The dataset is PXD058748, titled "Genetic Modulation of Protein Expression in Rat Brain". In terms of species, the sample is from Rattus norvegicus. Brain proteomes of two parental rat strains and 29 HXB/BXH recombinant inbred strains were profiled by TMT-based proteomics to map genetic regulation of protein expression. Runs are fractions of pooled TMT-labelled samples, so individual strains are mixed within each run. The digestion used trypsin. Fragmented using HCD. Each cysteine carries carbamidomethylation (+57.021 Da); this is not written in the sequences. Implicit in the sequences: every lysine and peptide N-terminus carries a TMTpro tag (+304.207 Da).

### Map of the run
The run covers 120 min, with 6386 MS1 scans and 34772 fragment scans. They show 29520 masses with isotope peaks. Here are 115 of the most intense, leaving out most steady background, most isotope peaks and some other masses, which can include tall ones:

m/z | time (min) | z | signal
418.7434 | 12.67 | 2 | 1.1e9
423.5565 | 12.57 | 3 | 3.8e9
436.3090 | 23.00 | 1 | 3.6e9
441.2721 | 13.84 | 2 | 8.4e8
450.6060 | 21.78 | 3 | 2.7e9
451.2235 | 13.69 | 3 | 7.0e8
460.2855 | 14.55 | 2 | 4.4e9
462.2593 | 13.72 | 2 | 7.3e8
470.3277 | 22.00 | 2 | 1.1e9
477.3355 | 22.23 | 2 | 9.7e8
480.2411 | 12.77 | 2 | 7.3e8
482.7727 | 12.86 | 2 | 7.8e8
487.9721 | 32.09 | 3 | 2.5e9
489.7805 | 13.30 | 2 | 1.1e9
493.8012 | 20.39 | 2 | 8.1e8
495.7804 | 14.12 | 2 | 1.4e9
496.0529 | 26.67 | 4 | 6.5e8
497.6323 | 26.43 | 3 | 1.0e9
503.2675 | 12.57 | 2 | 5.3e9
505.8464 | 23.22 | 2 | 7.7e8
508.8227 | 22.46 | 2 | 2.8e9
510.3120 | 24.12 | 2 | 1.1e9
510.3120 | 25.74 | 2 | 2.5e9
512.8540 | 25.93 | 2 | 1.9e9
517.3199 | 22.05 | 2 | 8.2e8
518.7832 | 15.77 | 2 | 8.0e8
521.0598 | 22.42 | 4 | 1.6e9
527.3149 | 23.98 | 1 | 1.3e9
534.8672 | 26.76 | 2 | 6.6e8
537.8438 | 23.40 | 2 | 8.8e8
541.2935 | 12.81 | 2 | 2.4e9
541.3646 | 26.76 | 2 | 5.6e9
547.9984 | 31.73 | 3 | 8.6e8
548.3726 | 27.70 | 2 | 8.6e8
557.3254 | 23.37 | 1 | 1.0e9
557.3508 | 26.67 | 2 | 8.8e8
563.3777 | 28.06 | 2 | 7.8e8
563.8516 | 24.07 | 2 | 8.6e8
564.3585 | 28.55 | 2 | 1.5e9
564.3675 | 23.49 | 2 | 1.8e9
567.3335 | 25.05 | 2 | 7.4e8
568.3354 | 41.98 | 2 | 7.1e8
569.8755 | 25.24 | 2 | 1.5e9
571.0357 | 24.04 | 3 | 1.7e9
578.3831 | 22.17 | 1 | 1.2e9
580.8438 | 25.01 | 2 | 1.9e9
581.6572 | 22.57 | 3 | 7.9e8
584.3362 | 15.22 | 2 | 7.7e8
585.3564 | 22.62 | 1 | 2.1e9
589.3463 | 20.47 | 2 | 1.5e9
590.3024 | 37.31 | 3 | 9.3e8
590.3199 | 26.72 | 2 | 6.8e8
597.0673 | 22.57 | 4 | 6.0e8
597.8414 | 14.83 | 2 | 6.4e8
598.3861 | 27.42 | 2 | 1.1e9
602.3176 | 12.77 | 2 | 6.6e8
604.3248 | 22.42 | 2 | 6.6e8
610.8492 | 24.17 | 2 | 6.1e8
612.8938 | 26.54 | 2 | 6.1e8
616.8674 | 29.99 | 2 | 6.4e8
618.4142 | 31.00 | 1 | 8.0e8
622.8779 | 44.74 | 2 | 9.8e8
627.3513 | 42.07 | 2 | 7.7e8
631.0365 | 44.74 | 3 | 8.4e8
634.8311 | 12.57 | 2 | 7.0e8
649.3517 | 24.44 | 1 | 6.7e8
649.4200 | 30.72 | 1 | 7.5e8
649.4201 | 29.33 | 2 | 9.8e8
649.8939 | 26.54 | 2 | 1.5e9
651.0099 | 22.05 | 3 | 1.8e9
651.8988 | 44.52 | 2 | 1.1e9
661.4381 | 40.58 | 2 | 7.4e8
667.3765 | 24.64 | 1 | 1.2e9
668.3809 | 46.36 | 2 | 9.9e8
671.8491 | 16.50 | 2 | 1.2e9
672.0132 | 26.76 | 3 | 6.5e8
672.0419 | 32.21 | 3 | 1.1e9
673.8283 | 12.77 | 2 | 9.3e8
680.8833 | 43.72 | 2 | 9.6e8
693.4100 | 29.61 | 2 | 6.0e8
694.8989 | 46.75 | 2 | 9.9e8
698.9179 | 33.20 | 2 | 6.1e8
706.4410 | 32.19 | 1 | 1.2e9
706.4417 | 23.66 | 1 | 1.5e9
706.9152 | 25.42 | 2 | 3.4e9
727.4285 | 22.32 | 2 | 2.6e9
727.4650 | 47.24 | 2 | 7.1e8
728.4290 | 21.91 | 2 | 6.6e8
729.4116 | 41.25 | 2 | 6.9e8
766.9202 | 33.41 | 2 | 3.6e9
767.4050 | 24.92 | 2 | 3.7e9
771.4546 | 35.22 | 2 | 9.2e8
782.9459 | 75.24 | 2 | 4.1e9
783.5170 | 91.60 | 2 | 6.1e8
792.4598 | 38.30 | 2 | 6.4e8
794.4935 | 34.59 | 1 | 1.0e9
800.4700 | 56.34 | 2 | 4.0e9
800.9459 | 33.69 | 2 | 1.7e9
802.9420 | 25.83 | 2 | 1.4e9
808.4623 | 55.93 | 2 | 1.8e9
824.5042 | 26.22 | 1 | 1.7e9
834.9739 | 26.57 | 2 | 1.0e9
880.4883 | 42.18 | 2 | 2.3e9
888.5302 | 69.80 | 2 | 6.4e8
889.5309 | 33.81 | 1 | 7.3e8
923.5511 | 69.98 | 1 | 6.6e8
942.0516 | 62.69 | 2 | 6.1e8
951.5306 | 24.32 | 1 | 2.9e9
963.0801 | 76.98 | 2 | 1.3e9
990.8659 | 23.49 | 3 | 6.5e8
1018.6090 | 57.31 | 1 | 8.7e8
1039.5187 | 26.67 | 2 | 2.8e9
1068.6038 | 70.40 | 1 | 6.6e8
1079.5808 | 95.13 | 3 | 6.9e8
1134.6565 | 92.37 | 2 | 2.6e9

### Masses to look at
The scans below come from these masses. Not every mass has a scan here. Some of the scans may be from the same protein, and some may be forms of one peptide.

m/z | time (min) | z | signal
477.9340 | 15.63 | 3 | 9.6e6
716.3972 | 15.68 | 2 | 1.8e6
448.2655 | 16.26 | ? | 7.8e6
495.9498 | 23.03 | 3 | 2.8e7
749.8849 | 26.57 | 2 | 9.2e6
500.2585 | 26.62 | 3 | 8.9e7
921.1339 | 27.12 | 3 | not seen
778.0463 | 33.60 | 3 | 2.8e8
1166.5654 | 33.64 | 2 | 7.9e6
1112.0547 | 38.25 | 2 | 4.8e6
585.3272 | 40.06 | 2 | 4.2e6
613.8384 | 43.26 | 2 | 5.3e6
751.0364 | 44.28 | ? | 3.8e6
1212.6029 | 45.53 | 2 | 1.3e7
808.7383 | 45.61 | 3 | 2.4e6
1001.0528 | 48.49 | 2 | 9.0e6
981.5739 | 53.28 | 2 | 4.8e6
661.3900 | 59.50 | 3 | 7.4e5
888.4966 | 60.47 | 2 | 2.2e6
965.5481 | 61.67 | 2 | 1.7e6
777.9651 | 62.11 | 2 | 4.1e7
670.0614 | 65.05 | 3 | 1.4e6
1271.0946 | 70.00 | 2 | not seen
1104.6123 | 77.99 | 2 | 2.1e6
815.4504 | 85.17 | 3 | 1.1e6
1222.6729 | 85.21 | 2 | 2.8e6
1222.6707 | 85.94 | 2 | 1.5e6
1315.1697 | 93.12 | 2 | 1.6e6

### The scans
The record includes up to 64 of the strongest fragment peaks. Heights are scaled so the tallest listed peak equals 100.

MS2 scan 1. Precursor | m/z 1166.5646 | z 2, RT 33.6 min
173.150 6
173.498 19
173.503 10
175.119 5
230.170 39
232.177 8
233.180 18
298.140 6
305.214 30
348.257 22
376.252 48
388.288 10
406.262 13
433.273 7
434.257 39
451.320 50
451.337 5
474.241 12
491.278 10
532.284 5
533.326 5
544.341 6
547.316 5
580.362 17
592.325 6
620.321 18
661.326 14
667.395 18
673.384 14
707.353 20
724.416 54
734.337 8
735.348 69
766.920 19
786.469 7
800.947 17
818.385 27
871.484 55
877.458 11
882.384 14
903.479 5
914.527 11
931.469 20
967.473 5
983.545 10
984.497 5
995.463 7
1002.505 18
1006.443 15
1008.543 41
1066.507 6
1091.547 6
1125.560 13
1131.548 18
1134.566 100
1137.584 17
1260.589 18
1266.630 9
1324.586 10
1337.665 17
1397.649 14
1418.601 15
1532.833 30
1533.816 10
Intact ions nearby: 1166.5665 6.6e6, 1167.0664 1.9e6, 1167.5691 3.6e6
Proposed peptide: EGEDM[Oxidation]IAEEHFGSEK, probability 99%
From: Spectrin beta chain (Sptbn1, A6JQC5)
Matched peaks: 1134.566 parent-CH4SO++; 735.348 b4; 871.484 y5; 724.416 y4; 451.320 y1; 1008.543 y6; 434.257 b1; 305.214 whole tag; 818.385 b5-CH4SO; 707.353 a4; 931.469 b6-CH4SO; 620.321 b3; 1260.589 b9-CH4SO; 1131.548 b8-CH4SO; 1002.505 b7-CH4SO; 667.395 y3; 580.362 y2; 1137.584 y7; 1337.665 y9; 882.384 b5; 1397.649 b10-CH4SO; 406.262 a1; 1324.586 b9; 491.278 b2; 1266.630 y8; 995.463 b6; 1066.507 b7; 592.325 a3; 967.473 a6

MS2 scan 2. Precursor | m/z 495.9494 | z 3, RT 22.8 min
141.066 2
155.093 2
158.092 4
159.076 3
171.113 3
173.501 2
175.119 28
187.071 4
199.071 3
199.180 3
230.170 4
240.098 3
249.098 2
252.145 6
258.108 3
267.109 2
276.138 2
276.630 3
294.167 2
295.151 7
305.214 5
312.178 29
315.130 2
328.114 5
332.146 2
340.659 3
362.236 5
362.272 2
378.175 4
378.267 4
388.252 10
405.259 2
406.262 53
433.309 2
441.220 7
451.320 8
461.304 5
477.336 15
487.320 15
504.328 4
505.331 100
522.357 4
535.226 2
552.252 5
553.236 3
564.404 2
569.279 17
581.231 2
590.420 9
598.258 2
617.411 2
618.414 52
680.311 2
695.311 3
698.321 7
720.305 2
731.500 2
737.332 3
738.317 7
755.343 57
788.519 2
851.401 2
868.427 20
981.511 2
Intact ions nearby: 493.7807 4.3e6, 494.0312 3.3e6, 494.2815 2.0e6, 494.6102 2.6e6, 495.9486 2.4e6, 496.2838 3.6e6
Proposed peptide: TVIIGEQEHR, probability 99%
From: Caytaxin (Atcay, Q1M168)
Matched peaks: 505.331 b2; 755.343 y6; 406.262 b1; 618.414 b3; 312.178 y2; 175.119 y1; 868.427 y7; 569.279 y4; 487.320 b2-H2O; 477.336 a2; 590.420 a3; 295.151 y2-NH3; 441.220 y3; 698.321 y5; 738.317 y6-NH3; 552.252 y4-NH3; 305.214 whole tag; 378.267 a1; 378.175 y6++; 158.092 y1-NH3; 187.071 GE internal; 276.630 y4-NH3++; 258.108 EQ internal; 159.076 GE-CO internal; 737.332 y6-H2O; 171.113 IG internal; 340.659 y5-H2O++; 240.098 EQ-H2O internal; 249.098 EH-H2O internal; 851.401 y7-NH3; 788.519 b5; 276.138 y4-H2O++; 731.500 b4; 315.130 GEQ internal; 981.511 y8; 680.311 y5-H2O; 267.109 EH internal; 294.167 y2-H2O

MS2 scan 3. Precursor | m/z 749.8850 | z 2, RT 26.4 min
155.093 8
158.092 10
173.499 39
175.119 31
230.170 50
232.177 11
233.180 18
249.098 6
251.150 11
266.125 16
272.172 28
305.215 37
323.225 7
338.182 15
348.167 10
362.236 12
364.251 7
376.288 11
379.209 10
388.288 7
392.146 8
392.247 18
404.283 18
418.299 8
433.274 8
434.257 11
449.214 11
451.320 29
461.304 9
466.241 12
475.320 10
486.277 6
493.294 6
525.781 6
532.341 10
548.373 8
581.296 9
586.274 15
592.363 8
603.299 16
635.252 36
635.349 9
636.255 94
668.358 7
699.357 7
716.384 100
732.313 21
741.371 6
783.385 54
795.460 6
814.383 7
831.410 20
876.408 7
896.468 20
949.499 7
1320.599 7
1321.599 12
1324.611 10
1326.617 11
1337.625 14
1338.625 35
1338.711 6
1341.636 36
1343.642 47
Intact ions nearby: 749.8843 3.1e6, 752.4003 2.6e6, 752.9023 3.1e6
Proposed peptide: SFEDIHQYR, probability 99%
From: GTPase HRas (Hras, P20171)
Matched peaks: 716.384 y5; 783.385 b4; 305.215 whole tag; 175.119 y1; 831.410 y6; 896.468 b5; 392.247 b1; 603.299 y4; 586.274 y4-NH3; 338.182 y2; 466.241 y3; 449.214 y3-NH3; 379.209 IHQ internal; 158.092 y1-NH3; 581.296 b7++; 392.146 FED internal; 364.251 a1; 699.357 y5-NH3; 814.383 y6-NH3; 668.358 b3; 741.371 parent-NH3++

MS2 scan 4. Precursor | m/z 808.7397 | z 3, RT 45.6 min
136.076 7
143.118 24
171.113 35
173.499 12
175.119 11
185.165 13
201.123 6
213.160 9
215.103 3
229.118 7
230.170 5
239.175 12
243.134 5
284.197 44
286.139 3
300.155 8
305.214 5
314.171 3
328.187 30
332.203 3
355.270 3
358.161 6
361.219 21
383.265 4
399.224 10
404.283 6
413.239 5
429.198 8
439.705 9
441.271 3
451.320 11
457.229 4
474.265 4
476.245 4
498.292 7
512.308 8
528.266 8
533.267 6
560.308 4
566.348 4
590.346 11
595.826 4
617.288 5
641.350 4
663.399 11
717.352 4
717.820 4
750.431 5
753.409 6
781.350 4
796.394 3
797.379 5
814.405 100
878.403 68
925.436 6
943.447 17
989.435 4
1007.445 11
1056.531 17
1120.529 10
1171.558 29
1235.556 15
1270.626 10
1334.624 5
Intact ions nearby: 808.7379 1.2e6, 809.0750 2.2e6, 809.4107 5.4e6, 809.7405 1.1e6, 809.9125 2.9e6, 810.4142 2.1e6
Proposed peptide: VADYCENNYIQSPDK, probability 90%
From: Abl-interactor 2 (Abi2, A0ABK0L5F0)
Matched peaks: 663.399 y3; 451.320 y1; 590.346 b3; 136.076 Imm-Y; 753.409 b4; 404.283 b1; 305.214 whole tag; 750.431 y4; 566.348 y2; 332.203 y3++

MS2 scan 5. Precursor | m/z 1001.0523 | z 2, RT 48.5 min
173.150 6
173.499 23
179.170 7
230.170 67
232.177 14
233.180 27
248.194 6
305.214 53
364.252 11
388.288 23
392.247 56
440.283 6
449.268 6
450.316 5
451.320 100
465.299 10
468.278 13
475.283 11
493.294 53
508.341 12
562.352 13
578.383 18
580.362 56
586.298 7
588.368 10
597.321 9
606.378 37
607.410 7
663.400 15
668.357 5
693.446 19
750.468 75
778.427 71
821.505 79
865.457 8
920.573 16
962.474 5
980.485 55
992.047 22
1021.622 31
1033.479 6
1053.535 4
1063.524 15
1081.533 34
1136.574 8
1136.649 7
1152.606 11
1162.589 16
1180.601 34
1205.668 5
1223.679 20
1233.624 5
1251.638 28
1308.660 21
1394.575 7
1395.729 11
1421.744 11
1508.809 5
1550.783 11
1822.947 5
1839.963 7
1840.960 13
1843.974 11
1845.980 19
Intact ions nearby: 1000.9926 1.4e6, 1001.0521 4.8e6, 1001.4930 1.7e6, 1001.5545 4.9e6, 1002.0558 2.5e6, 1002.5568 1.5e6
Proposed peptide: STLGDSDTVAGLEK, probability 99%
From: Myomegalin (Pde4dip, Q9WUJ3)
Matched peaks: 451.320 y1; 821.505 y5; 750.468 y4; 778.427 b5; 580.362 y2; 392.247 b1; 980.485 b7; 493.294 b2; 305.214 whole tag; 606.378 b3; 1180.601 b9; 1081.533 b8; 1021.622 y7; 1251.638 b10; 992.047 parent-H2O++; 1308.660 b11; 1223.679 y9; 693.446 y3; 578.383 a3; 920.573 y6; 1162.589 b9-H2O; 663.400 b4; 1063.524 b8-H2O; 562.352 y2-H2O; 1395.729 y11; 1152.606 a9; 1421.744 b12; 364.252 a1; 475.283 b2-H2O; 1550.783 b13; 465.299 a2; 588.368 b3-H2O; 865.457 b6; 1136.649 y8; 1508.809 y12; 962.474 b7-H2O; 1233.624 b10-H2O; 1205.668 y9-H2O; 1053.535 a8

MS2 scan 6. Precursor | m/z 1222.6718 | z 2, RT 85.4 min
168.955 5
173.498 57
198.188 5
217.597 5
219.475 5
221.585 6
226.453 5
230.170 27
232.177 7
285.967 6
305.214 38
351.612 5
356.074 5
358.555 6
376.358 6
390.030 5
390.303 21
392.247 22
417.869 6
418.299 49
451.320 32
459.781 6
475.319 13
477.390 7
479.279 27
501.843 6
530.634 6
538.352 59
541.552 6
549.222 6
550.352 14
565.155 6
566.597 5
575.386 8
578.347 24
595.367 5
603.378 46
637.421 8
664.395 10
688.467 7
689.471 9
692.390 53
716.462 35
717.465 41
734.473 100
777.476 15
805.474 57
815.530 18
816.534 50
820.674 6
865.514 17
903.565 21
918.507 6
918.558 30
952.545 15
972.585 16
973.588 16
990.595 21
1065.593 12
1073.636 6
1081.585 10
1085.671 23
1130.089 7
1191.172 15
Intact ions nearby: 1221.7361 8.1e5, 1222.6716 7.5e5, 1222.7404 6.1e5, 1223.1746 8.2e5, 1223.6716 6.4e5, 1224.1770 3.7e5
Proposed peptide: SSVNLLM[Oxidation]ANLESMPVSK, probability 99%
From: Calcium-dependent secretion activator 1 (Cadps, Q62717)
Matched peaks: 734.473 y4; 538.352 y2; 805.474 b5; 692.390 b4; 305.214 whole tag; 716.462 y4-H2O; 451.320 y1; 918.558 b6; 479.279 b2; 578.347 b3; 392.247 b1; 865.514 y5; 777.476 a5; 952.545 y6; 550.352 a3; 1065.593 b7; 664.395 a4; 1081.585 y7; 637.421 y3

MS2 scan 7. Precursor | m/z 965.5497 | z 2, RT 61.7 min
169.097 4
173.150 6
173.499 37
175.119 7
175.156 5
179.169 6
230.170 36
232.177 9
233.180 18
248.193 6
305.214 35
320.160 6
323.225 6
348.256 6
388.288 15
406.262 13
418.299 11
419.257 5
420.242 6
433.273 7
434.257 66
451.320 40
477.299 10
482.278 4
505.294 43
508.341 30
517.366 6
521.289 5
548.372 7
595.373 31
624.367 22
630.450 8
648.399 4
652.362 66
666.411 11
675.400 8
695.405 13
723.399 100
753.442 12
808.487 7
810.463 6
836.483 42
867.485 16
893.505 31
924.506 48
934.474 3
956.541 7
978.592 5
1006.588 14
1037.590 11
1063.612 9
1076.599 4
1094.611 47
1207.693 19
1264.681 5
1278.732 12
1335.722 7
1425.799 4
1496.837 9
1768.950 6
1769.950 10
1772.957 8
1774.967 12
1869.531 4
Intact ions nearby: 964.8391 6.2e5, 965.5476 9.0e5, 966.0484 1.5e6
Proposed peptide: EAFAIGLGGGSASGK, probability 99%
From: Uridine-cytidine kinase (Uckl1, A0A8I6GA89)
Matched peaks: 723.399 b4; 434.257 b1; 652.362 b3; 924.506 y8; 1094.611 y10; 505.294 b2; 836.483 b5; 451.320 y1; 305.214 whole tag; 893.505 b6; 595.373 y3; 508.341 y2; 624.367 a3; 1207.693 y11; 867.485 y7; 1006.588 b7; 406.262 a1; 695.405 a4; 753.442 y5; 1278.732 y12; 666.411 y4; 1037.590 y9; 477.299 a2; 1496.837 y14; 1063.612 b8; 808.487 a5; 1335.722 b12; 956.541 parent-H2O++; 810.463 y6; 978.592 a7; 1264.681 b11; 1076.599 y10-H2O; 648.399 y4-H2O; 1425.799 y13

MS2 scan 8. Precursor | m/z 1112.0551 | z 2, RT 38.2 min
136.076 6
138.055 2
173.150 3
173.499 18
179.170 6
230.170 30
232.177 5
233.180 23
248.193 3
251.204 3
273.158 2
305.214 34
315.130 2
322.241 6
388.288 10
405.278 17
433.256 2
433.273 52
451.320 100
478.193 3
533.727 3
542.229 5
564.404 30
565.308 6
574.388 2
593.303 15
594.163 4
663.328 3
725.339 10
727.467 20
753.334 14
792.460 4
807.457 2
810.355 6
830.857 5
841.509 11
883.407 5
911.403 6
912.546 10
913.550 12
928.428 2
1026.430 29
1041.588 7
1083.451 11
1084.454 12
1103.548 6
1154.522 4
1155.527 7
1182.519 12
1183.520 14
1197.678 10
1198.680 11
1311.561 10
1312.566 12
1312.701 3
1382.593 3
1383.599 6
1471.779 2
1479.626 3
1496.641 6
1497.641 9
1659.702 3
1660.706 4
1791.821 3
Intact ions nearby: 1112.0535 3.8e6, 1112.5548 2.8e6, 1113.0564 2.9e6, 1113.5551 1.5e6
Proposed peptide: QCCGTDGVEANYIK, probability 99%
From: Splicing factor 3B subunit 1 (Sf3b1, G3V7T6)
Matched peaks: 451.320 y1; 433.273 b1; 305.214 whole tag; 564.404 y2; 1026.430 b6; 727.467 y3; 405.278 a1; 593.303 b2; 1183.520 b8 isotope; 753.334 b3; 1182.519 b8; 1312.566 b9 isotope; 1084.454 b7 isotope; 1083.451 b7; 841.509 y4; 1198.680 y8 isotope; 725.339 a3; 912.546 y5; 1311.561 b9; 1197.678 y8; 1497.641 b11 isotope; 1041.588 y6; 810.355 b4; 565.308 a2; 1103.548 parent-NH3++; 1496.641 b11; 136.076 Imm-Y; 911.403 b5; 883.407 a5; 1660.706 b12 isotope; 1154.522 a8; 1382.593 b10; 1659.702 b12; 1312.701 y9; 478.193 EANY internal; 1479.626 b11-NH3; 315.130 EAN internal

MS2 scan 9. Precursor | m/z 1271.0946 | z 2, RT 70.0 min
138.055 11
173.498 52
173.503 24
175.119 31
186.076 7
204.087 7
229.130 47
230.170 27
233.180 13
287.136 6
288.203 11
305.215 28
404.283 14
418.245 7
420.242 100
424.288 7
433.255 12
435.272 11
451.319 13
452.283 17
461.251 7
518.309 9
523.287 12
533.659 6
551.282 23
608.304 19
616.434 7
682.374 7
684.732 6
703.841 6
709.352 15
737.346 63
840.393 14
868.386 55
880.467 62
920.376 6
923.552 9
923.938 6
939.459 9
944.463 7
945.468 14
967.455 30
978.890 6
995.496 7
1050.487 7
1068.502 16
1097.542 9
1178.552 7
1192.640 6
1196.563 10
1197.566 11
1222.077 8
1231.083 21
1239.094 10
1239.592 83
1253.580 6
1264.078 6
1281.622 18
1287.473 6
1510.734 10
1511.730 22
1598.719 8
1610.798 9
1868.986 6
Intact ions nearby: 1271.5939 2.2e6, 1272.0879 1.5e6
Proposed peptide: DMGEMVTQGQTDAQYM[Oxidation]FLR, probability 99%
From: Spectrin beta chain (Sptbn1, A6JQC5)
Matched peaks: 420.242 b1; 737.346 b4; 880.467 y7-CH4SO; 868.386 b5; 175.119 y1; 967.455 b6; 305.215 whole tag; 551.282 b2; 608.304 b3; 1281.622 y11-CH4SO; 1068.502 b7; 709.352 a4; 840.393 a5; 523.287 a2; 288.203 y2; 1197.566 b8 isotope; 435.272 y3; 1510.734 y13-CH4SO; 1196.563 b8; 1239.094 parent-CH4SO++; 518.309 y4-CH4SO; 939.459 a6; 944.463 y7; 1050.487 b7-H2O; 1178.552 b8-H2O; 995.496 y8-CH4SO; 418.245 y3-NH3; 1253.580 b9; 287.136 TQG internal

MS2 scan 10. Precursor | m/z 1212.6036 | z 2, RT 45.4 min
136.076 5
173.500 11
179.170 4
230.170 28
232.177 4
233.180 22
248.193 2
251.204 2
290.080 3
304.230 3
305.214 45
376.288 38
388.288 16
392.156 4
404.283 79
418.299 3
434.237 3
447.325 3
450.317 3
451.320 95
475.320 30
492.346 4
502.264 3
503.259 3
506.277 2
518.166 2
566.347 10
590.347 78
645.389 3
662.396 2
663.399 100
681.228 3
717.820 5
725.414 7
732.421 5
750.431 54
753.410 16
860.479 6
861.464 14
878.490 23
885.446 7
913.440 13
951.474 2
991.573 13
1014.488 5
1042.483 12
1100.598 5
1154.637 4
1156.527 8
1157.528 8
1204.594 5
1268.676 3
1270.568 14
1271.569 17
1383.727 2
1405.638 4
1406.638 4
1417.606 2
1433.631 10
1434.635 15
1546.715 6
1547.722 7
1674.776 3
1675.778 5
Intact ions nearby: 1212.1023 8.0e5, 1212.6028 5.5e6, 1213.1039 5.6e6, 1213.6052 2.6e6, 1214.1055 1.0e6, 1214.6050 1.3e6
Same neutral mass as scan 4, in a different charge state and at about the same time. The peaks in common include that scan's b1, b3, b4, y1, y2, y3 and y4.
Proposed peptide: VADYCENNYIQSPDK, probability 99%
From: Abl-interactor 2 (Abi2, A0ABK0L5F0)
Matched peaks: 663.399 y3; 451.320 y1; 404.283 b1; 590.347 b3; 750.431 y4; 305.214 whole tag; 376.288 a1; 475.320 b2; 878.490 y5; 1271.569 b8 isotope; 753.410 b4; 1434.635 b9 isotope; 861.464 y5-NH3; 1270.568 b8; 991.573 y6; 913.440 b5; 1042.483 b6; 1433.631 b9; 566.347 y2; 1157.528 b7 isotope; 1156.527 b7; 1547.722 b10 isotope; 725.414 a4; 885.446 a5; 860.479 y5-H2O; 1546.715 b10; 136.076 Imm-Y; 1014.488 a6; 1675.778 b11 isotope; 732.421 y4-H2O; 1154.637 y7; 1406.638 a9 isotope; 392.156 NNY internal; 1405.638 a9; 447.325 a2; 290.080 CE internal; 1268.676 y8; 1674.776 b11; 645.389 y3-H2O; 518.166 CENN internal

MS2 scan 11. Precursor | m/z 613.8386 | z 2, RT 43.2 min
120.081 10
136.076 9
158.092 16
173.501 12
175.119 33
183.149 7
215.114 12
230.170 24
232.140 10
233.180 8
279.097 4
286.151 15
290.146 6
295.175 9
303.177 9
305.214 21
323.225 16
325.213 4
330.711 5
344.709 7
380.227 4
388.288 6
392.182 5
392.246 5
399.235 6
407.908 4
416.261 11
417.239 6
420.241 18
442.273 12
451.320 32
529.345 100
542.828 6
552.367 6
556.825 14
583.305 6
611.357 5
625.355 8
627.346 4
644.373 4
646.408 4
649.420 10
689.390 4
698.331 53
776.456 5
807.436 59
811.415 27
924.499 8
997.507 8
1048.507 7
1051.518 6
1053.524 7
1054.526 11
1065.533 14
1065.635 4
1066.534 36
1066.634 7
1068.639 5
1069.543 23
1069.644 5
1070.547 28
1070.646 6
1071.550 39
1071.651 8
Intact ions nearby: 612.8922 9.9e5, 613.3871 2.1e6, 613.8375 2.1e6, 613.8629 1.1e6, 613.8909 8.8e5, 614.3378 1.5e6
Proposed peptide: DYDILAGR, probability 99%
From: Teneurin transmembrane protein 3 (Tenm3, A0ABK0M886)
Matched peaks: 529.345 y5; 807.436 y7; 698.331 b3; 175.119 y1; 811.415 b4; 305.214 whole tag; 420.241 b1; 158.092 y1-NH3; 286.151 y3-NH3; 215.114 y2-NH3; 416.261 y4; 232.140 y2; 136.076 Imm-Y; 303.177 y3; 924.499 b5; 399.235 y4-NH3; 583.305 b2; 392.182 YDI internal; 392.246 a1; 279.097 YD internal; 627.346 y6-NH3; 644.373 y6

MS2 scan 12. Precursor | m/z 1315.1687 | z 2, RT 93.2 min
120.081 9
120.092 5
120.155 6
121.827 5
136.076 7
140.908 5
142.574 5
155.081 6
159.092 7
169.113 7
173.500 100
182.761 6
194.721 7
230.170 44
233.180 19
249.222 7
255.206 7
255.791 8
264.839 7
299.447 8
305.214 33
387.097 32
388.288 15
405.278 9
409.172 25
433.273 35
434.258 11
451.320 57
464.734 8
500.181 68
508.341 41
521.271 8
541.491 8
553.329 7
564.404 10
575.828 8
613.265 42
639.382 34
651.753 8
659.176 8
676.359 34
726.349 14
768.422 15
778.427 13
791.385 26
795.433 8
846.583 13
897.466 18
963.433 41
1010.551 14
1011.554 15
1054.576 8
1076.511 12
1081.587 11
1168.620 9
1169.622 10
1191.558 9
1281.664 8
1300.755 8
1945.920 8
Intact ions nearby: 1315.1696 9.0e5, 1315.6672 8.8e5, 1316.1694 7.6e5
Proposed peptide: QQDDGDLNSLASALEEMGK, probability 99%
From: Netrin receptor UNC5B (Unc5b, O08722)
Matched peaks: 451.320 y1; 963.433 b6; 508.341 y2; 433.273 b1; 639.382 y3; 676.359 b3; 305.214 whole tag; 791.385 b4; 897.466 y5; 1011.554 y6 isotope; 768.422 y4; 1010.551 y6; 1076.511 b7; 1081.587 y7; 1169.622 y8 isotope; 405.278 a1; 1168.620 y8

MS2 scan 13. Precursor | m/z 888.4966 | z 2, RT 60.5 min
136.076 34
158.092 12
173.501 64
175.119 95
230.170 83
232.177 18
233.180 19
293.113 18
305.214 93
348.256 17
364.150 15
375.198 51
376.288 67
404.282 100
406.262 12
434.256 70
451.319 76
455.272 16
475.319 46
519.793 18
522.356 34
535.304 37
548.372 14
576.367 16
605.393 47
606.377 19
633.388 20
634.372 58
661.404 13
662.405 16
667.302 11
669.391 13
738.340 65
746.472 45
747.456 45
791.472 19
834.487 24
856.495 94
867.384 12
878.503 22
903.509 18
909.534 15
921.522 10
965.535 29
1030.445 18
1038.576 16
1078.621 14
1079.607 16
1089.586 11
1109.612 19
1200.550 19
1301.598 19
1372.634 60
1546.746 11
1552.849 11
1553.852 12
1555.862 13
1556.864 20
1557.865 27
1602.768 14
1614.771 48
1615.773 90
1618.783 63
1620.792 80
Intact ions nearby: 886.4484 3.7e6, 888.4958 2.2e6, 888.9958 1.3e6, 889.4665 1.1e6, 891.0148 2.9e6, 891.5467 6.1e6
Proposed peptide: ETVLSSWM[Oxidation]AK, probability 99%
From: Calcium-dependent secretion activator 1 (Cadps, Q62717)
Matched peaks: 856.495 parent-CH4SO++; 305.214 whole tag; 451.319 y1; 434.256 b1; 634.372 b3; 605.393 y3-CH4SO; 747.456 b4; 535.304 b2; 522.356 y2; 965.535 y6-CH4SO; 834.487 b5; 878.503 y5-CH4SO; 791.472 y4-CH4SO; 606.377 a3; 903.509 b6-H2O; 1078.621 y7-CH4SO; 669.391 y3; 406.262 a1; 1089.586 b7-H2O; 921.522 b6
Probable co-eluting peptide: VATGLYEAYEAER (2+), giving 175.119 y1; 375.198 y3; 475.319 b2; 576.367 b3; 633.388 b4; 667.302 y5; 738.340 y6; 746.472 b5; 867.384 y7; 909.534 b6; 1030.445 y8; 1038.576 b7; 1109.612 b8; 1200.550 y10; 1301.598 y11; 1372.634 y12

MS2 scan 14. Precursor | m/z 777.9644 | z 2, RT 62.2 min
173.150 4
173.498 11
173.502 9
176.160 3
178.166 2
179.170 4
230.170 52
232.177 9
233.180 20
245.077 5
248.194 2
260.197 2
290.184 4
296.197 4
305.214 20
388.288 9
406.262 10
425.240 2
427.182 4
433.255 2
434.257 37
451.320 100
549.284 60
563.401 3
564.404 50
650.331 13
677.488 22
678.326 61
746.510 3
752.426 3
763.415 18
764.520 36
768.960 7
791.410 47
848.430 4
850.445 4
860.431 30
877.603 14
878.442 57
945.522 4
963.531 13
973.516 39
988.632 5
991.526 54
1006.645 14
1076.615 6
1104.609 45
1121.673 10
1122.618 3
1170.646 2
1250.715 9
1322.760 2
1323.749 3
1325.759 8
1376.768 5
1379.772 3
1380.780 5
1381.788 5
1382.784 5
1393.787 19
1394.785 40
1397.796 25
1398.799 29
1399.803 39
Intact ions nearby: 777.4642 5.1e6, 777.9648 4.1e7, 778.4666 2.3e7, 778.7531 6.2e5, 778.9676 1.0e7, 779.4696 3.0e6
Proposed peptide: EDELSLIK, probability 99%
From: Cytoplasmic protein (Nck1, A0A9K3Y859)
Matched peaks: 451.320 y1; 678.326 b3; 549.284 b2; 878.442 b5; 991.526 b6; 564.404 y2; 791.410 b4; 1104.609 b7; 973.516 b6-H2O; 434.257 b1; 764.520 y4; 860.431 b5-H2O; 677.488 y3; 305.214 whole tag; 763.415 a4; 877.603 y5; 1006.645 y6; 963.531 a6; 650.331 a3; 1121.673 y7; 406.262 a1; 768.960 parent-H2O++; 1076.615 a7; 245.077 DE internal; 988.632 y6-H2O; 850.445 a5; 746.510 y4-H2O

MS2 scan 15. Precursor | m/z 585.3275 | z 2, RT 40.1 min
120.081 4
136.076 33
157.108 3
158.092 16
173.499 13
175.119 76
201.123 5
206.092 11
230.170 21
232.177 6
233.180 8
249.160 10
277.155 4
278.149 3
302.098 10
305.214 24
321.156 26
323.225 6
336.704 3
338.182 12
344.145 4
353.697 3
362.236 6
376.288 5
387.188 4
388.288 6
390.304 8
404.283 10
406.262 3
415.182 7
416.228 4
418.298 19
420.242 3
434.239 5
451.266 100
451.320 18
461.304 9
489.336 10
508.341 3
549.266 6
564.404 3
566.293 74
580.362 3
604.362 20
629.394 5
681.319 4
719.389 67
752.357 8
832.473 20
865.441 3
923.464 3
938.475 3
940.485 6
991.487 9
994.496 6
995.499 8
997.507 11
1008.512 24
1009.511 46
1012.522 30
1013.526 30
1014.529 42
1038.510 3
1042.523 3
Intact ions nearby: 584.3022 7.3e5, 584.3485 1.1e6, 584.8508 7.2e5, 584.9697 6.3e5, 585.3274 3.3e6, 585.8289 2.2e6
Proposed peptide: LADDLYR, probability 99%
From: Attractin (Atrn, Q99J86)
Matched peaks: 451.266 y3; 175.119 y1; 566.293 y4; 719.389 b4; 136.076 Imm-Y; 321.156 y2-NH3; 305.214 whole tag; 604.362 b3; 832.473 b5; 418.298 b1; 158.092 y1-NH3; 338.182 y2; 249.160 LY-CO internal; 489.336 b2; 302.098 ADD internal; 752.357 y6; 390.304 a1; 415.182 ADDL internal; 549.266 y4-NH3; 434.239 y3-NH3; 681.319 y5; 277.155 LY internal; 344.145 DDL internal; 157.108 y1-H2O

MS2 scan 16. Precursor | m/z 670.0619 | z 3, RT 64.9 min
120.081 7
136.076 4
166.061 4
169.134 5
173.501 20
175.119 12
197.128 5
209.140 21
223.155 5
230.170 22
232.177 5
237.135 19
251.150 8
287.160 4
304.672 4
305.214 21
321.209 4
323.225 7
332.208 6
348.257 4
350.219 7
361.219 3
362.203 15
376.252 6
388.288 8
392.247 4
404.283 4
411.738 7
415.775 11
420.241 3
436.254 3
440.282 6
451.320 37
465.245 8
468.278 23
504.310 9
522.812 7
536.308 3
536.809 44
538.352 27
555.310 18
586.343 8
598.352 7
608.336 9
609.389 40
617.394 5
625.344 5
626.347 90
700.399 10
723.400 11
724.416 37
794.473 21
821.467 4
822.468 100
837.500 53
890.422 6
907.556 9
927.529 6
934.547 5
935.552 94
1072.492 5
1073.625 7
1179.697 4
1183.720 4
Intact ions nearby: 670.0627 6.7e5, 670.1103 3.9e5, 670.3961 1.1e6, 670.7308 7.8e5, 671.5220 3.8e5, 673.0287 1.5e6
Proposed peptide: YSAPVIHVLDASK, probability 99%
From: Methionine synthase (Mtr, Q9Z2Q4)
Matched peaks: 822.468 b5; 935.552 b6; 626.347 b3; 837.500 y5; 536.809 b7++; 609.389 y3; 451.320 y1; 724.416 y4; 538.352 y2; 468.278 b1; 794.473 a5; 209.140 HV-CO internal; 305.214 whole tag; 237.135 HV internal; 555.310 b2; 723.400 b4; 700.399 b10++; 907.556 a6; 608.336 b3-H2O; 586.343 b8++; 465.245 HVLD internal; 251.150 IH internal; 350.219 VIH internal; 1073.625 y7; 598.352 a3; 440.282 a1; 169.134 PV-CO internal; 223.155 IH-CO internal; 197.128 PV internal; 136.076 Imm-Y

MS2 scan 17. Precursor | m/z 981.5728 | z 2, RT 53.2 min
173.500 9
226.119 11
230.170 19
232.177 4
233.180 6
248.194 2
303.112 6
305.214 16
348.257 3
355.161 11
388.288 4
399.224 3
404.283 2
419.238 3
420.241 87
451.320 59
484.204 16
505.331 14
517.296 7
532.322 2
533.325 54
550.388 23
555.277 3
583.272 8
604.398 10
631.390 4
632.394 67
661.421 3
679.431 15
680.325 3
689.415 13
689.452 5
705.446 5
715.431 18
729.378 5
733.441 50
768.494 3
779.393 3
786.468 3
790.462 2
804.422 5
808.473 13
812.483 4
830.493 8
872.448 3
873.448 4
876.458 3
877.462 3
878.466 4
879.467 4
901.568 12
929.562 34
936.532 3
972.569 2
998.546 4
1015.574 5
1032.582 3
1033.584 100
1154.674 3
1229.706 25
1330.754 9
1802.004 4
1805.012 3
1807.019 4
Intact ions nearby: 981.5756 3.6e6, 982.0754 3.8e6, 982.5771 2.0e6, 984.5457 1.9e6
Proposed peptide: DIVTPVPQEEVK, probability 99%
From: Calcium-dependent secretion activator 1 (Cadps, Q62717)
Matched peaks: 1033.584 y6; 420.241 b1; 632.394 b3; 451.320 y1; 533.325 b2; 733.441 b4; 929.562 b6; 1229.706 y8; 550.388 y2; 715.431 b4-H2O; 305.214 whole tag; 484.204 PQEE internal; 679.431 y3; 505.331 a2; 808.473 y4; 901.568 a6; 226.119 PQ internal; 355.161 PQE internal; 604.398 a3; 1330.754 y9; 830.493 b5; 583.272 PQEEV internal; 517.296 y6++; 705.446 a4; 1015.574 y6-H2O; 812.483 b5-H2O; 680.325 PVPQEE internal; 1154.674 b8; 936.532 y5; 661.421 y3-H2O; 790.462 y4-H2O; 972.569 parent-H2O++

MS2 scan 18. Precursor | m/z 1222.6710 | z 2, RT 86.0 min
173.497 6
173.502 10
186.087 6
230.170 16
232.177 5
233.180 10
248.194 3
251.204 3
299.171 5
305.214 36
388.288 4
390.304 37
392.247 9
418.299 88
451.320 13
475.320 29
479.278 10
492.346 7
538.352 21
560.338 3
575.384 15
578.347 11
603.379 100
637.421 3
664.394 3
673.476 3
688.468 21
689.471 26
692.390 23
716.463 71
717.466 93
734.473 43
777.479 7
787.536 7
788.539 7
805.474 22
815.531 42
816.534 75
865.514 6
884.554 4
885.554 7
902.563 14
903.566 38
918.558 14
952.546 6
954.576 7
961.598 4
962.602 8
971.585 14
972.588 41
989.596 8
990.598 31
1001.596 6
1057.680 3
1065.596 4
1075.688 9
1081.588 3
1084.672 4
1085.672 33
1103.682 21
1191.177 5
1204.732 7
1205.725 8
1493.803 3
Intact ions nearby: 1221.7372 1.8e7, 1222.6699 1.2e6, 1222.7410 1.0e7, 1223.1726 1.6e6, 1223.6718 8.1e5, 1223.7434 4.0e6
The same precursor as scan 6. The peaks in common include that scan's b7, y1, y2, y3, y4, y5, y6 and y7.
Proposed peptide: SSVNLLM[Oxidation]ANLESMPVSK, probability 99%
From: Calcium-dependent secretion activator 1 (Cadps, Q62717)
Matched peaks: 716.463 y4-H2O; 734.473 y4; 305.214 whole tag; 692.390 b4; 805.474 b5; 538.352 y2; 918.558 b6; 451.320 y1; 578.347 b3; 479.278 b2; 392.247 b1; 777.479 a5; 1001.596 b7-CH4SO; 865.514 y5; 952.546 y6; 299.171 ANL internal; 1065.596 b7; 664.394 a4; 1081.588 y7; 637.421 y3; 560.338 b3-H2O

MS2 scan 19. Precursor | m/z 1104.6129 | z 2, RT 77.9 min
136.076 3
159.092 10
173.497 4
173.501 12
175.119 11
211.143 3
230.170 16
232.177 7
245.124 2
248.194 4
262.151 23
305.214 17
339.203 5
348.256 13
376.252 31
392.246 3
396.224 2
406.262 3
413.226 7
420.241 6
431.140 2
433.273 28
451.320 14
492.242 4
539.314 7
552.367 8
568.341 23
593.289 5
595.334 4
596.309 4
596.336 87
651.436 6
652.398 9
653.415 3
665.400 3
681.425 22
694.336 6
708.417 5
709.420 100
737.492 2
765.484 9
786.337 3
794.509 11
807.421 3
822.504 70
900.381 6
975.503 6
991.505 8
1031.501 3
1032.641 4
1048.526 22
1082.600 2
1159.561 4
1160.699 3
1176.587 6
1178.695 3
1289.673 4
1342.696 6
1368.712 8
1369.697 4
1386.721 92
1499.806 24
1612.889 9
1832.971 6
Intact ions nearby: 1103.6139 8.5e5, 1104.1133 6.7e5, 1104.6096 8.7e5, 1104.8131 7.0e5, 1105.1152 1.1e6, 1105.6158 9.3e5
Proposed peptide: AGYIIPLQGPSLTTTESR, probability 99%
From: Lysosomal alpha-glucosidase (Gaa, A6HL76)
Matched peaks: 709.420 b4; 1386.721 y13; 596.336 b3; 822.504 b5; 376.252 b1; 433.273 b2; 1499.806 y14; 262.151 y2; 568.341 a3; 1048.526 y10; 681.425 a4; 305.214 whole tag; 348.256 a1; 175.119 y1; 794.509 a5; 1612.889 y15; 991.505 y9; 1368.712 y13-H2O; 1176.587 y11; 694.336 y6; 1832.971 y17; 339.203 PLQ internal; 593.289 y5; 1369.697 y13-NH3; 1159.561 y11-NH3; 1032.641 b7; 1289.673 y12; 492.242 y4; 136.076 Imm-Y; 807.421 y7; 1031.501 y10-NH3; 1160.699 b8; 211.143 IP internal; 396.224 PLQG internal; 245.124 y2-NH3

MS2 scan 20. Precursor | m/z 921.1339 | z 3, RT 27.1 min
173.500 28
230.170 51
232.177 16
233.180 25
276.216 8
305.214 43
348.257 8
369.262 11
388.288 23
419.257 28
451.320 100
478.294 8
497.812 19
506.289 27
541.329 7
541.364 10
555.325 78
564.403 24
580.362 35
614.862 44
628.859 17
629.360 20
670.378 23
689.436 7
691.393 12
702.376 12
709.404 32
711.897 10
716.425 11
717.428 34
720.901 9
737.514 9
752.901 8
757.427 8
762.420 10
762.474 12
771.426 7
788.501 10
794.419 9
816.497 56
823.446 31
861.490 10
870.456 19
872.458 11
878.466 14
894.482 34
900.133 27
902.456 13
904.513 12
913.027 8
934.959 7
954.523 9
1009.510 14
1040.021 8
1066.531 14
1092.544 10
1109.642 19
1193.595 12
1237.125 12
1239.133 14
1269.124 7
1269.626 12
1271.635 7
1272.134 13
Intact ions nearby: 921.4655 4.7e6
Proposed peptide: KQEDFM[Oxidation]TTM[Oxidation]DANEEK, probability 99%
From: Spectrin beta chain (Sptbn1, A6JQC5)
Matched peaks: 451.320 y1; 555.325 b4++; 305.214 whole tag; 580.362 y2; 894.482 y5; 709.404 y3; 823.446 y4; 629.360 b5++ isotope; 1109.642 b4; 497.812 b3++; 628.859 b5++; 1009.510 y6; 702.376 b6++; 691.393 y3-H2O; 1193.595 y8-CH4SO; 369.262 b1++; 1092.544 y7-CH4SO; 737.514 b1; 794.419 b8-H2O++; 752.901 b7++

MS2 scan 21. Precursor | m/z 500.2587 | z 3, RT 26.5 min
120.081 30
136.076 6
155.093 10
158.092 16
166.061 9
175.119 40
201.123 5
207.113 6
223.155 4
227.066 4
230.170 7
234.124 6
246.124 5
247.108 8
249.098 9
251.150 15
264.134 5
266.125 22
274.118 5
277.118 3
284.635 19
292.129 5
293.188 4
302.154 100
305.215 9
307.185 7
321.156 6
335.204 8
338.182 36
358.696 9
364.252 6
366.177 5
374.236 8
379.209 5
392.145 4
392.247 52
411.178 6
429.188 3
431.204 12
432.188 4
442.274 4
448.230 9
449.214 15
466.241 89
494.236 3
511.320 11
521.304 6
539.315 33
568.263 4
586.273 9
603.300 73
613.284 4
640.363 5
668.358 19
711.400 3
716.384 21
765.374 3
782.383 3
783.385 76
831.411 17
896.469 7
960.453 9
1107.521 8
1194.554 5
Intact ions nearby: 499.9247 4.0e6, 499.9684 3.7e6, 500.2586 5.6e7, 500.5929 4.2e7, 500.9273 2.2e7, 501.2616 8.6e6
Same neutral mass as scan 3, at another charge and at about the same time. Shared peaks include that scan's b4, b5, y1, y2, y3, y4, y5 and y6.
Proposed peptide: SFEDIHQYR, probability 99%
From: GTPase HRas (Hras, P20171)
Matched peaks: 302.154 y4++; 466.241 y3; 783.385 b4; 603.300 y4; 392.247 b1; 175.119 y1; 338.182 y2; 539.315 b2; 120.081 Imm-F; 266.125 HQ internal; 716.384 y5; 668.358 b3; 831.411 y6; 158.092 y1-NH3; 251.150 IH internal; 449.214 y3-NH3; 511.320 a2; 586.273 y4-NH3; 960.453 y7; 448.230 y3-H2O; 358.696 y5++; 305.215 whole tag; 1107.521 y8; 896.469 b5; 136.076 Imm-Y; 521.304 b2-H2O; 364.252 a1; 321.156 y2-NH3; 379.209 IHQ internal; 640.363 a3; 366.177 DIH internal; 264.134 QY-CO internal; 292.129 QY internal; 223.155 IH-CO internal; 392.145 FED internal; 765.374 b4-H2O; 277.118 FE internal; 494.236 DIHQ internal; 429.188 HQY internal

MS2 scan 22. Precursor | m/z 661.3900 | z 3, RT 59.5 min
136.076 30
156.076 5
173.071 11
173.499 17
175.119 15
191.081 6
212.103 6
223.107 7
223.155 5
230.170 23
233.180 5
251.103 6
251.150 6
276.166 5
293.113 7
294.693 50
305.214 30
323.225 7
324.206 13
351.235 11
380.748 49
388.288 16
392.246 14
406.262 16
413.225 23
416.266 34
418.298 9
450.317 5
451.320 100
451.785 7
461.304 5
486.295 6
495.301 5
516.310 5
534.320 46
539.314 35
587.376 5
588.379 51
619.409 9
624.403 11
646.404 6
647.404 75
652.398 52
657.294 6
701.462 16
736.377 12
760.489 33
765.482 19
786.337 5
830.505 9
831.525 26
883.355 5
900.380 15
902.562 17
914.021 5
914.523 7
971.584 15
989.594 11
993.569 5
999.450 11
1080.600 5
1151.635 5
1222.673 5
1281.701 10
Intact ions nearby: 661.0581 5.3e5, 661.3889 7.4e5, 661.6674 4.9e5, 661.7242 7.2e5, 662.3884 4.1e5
Proposed peptide: TQILAASYELHK, probability 99%
From: Spectrin beta chain (Sptbn1, A6JQC5)
Matched peaks: 451.320 y1; 647.404 b3; 588.379 y2; 294.693 y2++; 534.320 b2; 760.489 b4; 136.076 Imm-Y; 305.214 whole tag; 831.525 b5; 902.562 b6; 406.262 b1; 701.462 y3; 971.584 b7-H2O; 989.594 b7; 351.235 y3++; 1281.701 b9; 619.409 a3; 830.505 y4; 293.113 YE internal; 223.107 SY-CO internal; 251.103 SY internal; 251.150 LH internal; 516.310 b2-H2O; 1151.635 y7; 1080.600 y6; 223.155 LH-CO internal; 993.569 y5; 1222.673 y8

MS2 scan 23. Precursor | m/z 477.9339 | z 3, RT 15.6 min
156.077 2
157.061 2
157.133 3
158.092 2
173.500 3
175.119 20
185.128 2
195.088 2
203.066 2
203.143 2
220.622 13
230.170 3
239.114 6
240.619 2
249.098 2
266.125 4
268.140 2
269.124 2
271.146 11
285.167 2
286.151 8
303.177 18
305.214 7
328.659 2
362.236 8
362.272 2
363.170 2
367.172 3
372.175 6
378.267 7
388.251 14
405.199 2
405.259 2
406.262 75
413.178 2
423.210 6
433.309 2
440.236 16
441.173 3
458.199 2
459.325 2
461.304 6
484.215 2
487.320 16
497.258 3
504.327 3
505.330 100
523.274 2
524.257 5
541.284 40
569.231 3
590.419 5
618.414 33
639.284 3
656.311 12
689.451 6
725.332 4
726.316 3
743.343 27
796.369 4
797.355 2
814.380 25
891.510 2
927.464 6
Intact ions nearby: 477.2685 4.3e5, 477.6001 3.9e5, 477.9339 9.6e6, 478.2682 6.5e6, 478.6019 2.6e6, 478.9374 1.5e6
Proposed peptide: TVLASDTHQR, probability 99%
From: WD repeat-containing protein 26 (Wdr26, F1LTR1)
Matched peaks: 505.330 b2; 406.262 b1; 541.284 y4; 618.414 b3; 743.343 y6; 814.380 y7; 175.119 y1; 303.177 y2; 440.236 y3; 487.320 b2-H2O; 220.622 y3++; 656.311 y5; 271.146 y4++; 286.151 y2-NH3; 378.267 a1; 305.214 whole tag; 689.451 b4; 372.175 y6++; 239.114 TH internal; 423.210 y3-NH3; 927.464 y8; 524.257 y4-NH3; 590.419 a3; 796.369 y7-H2O; 266.125 HQ internal; 725.332 y6-H2O; 726.316 y6-NH3; 367.172 THQ internal; 639.284 y5-NH3; 441.173 SDTH internal; 157.133 LA-CO internal; 328.659 y5++; 158.092 y1-NH3; 363.170 y6-H2O++; 797.355 y7-NH3; 891.510 b6; 185.128 LA internal; 523.274 y4-H2O; 203.066 SD internal; 285.167 y2-H2O

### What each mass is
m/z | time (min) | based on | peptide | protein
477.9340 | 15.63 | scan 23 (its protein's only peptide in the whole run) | TVLASDTHQR | Wdr26 (rests on one peptide)
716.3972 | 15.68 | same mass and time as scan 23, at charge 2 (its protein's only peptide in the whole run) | TVLASDTHQR | Wdr26 (rests on one peptide)
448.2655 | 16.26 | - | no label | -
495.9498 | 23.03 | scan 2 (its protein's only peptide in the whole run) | TVIIGEQEHR | Atcay (rests on one peptide)
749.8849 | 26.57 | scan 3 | SFEDIHQYR | Hras
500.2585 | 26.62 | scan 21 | SFEDIHQYR | Hras
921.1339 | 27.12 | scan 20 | KQEDFM[Oxidation]TTM[Oxidation]DANEEK | Sptbn1
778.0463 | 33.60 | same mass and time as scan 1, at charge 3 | EGEDM[Oxidation]IAEEHFGSEK | Sptbn1
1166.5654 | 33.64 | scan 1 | EGEDM[Oxidation]IAEEHFGSEK | Sptbn1
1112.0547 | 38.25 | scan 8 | QCCGTDGVEANYIK | Sf3b1
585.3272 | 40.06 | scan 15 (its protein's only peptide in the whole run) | LADDLYR | Atrn (rests on one peptide)
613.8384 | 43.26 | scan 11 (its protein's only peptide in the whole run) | DYDILAGR | Tenm3 (rests on one peptide)
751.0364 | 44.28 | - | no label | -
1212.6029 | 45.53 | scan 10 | VADYCENNYIQSPDK | Abi2
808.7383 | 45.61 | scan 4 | VADYCENNYIQSPDK | Abi2
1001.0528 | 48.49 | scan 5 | STLGDSDTVAGLEK | Pde4dip
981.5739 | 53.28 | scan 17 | DIVTPVPQEEVK | Cadps
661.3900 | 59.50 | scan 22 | TQILAASYELHK | Sptbn1
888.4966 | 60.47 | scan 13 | ETVLSSWM[Oxidation]AK | Cadps
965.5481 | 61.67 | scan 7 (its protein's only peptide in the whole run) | EAFAIGLGGGSASGK | Uckl1 (rests on one peptide)
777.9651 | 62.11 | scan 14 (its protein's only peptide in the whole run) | EDELSLIK | Nck1 (rests on one peptide)
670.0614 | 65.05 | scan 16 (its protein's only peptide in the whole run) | YSAPVIHVLDASK | Mtr (rests on one peptide)
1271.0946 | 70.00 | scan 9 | DMGEMVTQGQTDAQYM[Oxidation]FLR | Sptbn1
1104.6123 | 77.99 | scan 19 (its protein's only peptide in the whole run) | AGYIIPLQGPSLTTTESR | Gaa (rests on one peptide)
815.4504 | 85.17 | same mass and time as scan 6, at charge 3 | SSVNLLM[Oxidation]ANLESMPVSK | Cadps
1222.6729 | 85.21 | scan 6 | SSVNLLM[Oxidation]ANLESMPVSK | Cadps
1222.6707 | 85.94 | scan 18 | SSVNLLM[Oxidation]ANLESMPVSK | Cadps
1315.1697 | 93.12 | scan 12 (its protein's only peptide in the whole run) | QQDDGDLNSLASALEEMGK | Unc5b (rests on one peptide)

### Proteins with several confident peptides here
- Scans 1, 9, 20 and 22: 4 peptides of Spectrin beta chain (Sptbn1, A6JQC5). These scans cover residues 700-714, 1123-1141, 1210-1224 and 1798-1809 of its 2363 residues.
- Scans 6, 13, 17 and 18: 3 peptides of Calcium-dependent secretion activator 1 (Cadps, Q62717). These scans cover residues 229-238, 343-359 and 822-833 of its 1289 residues.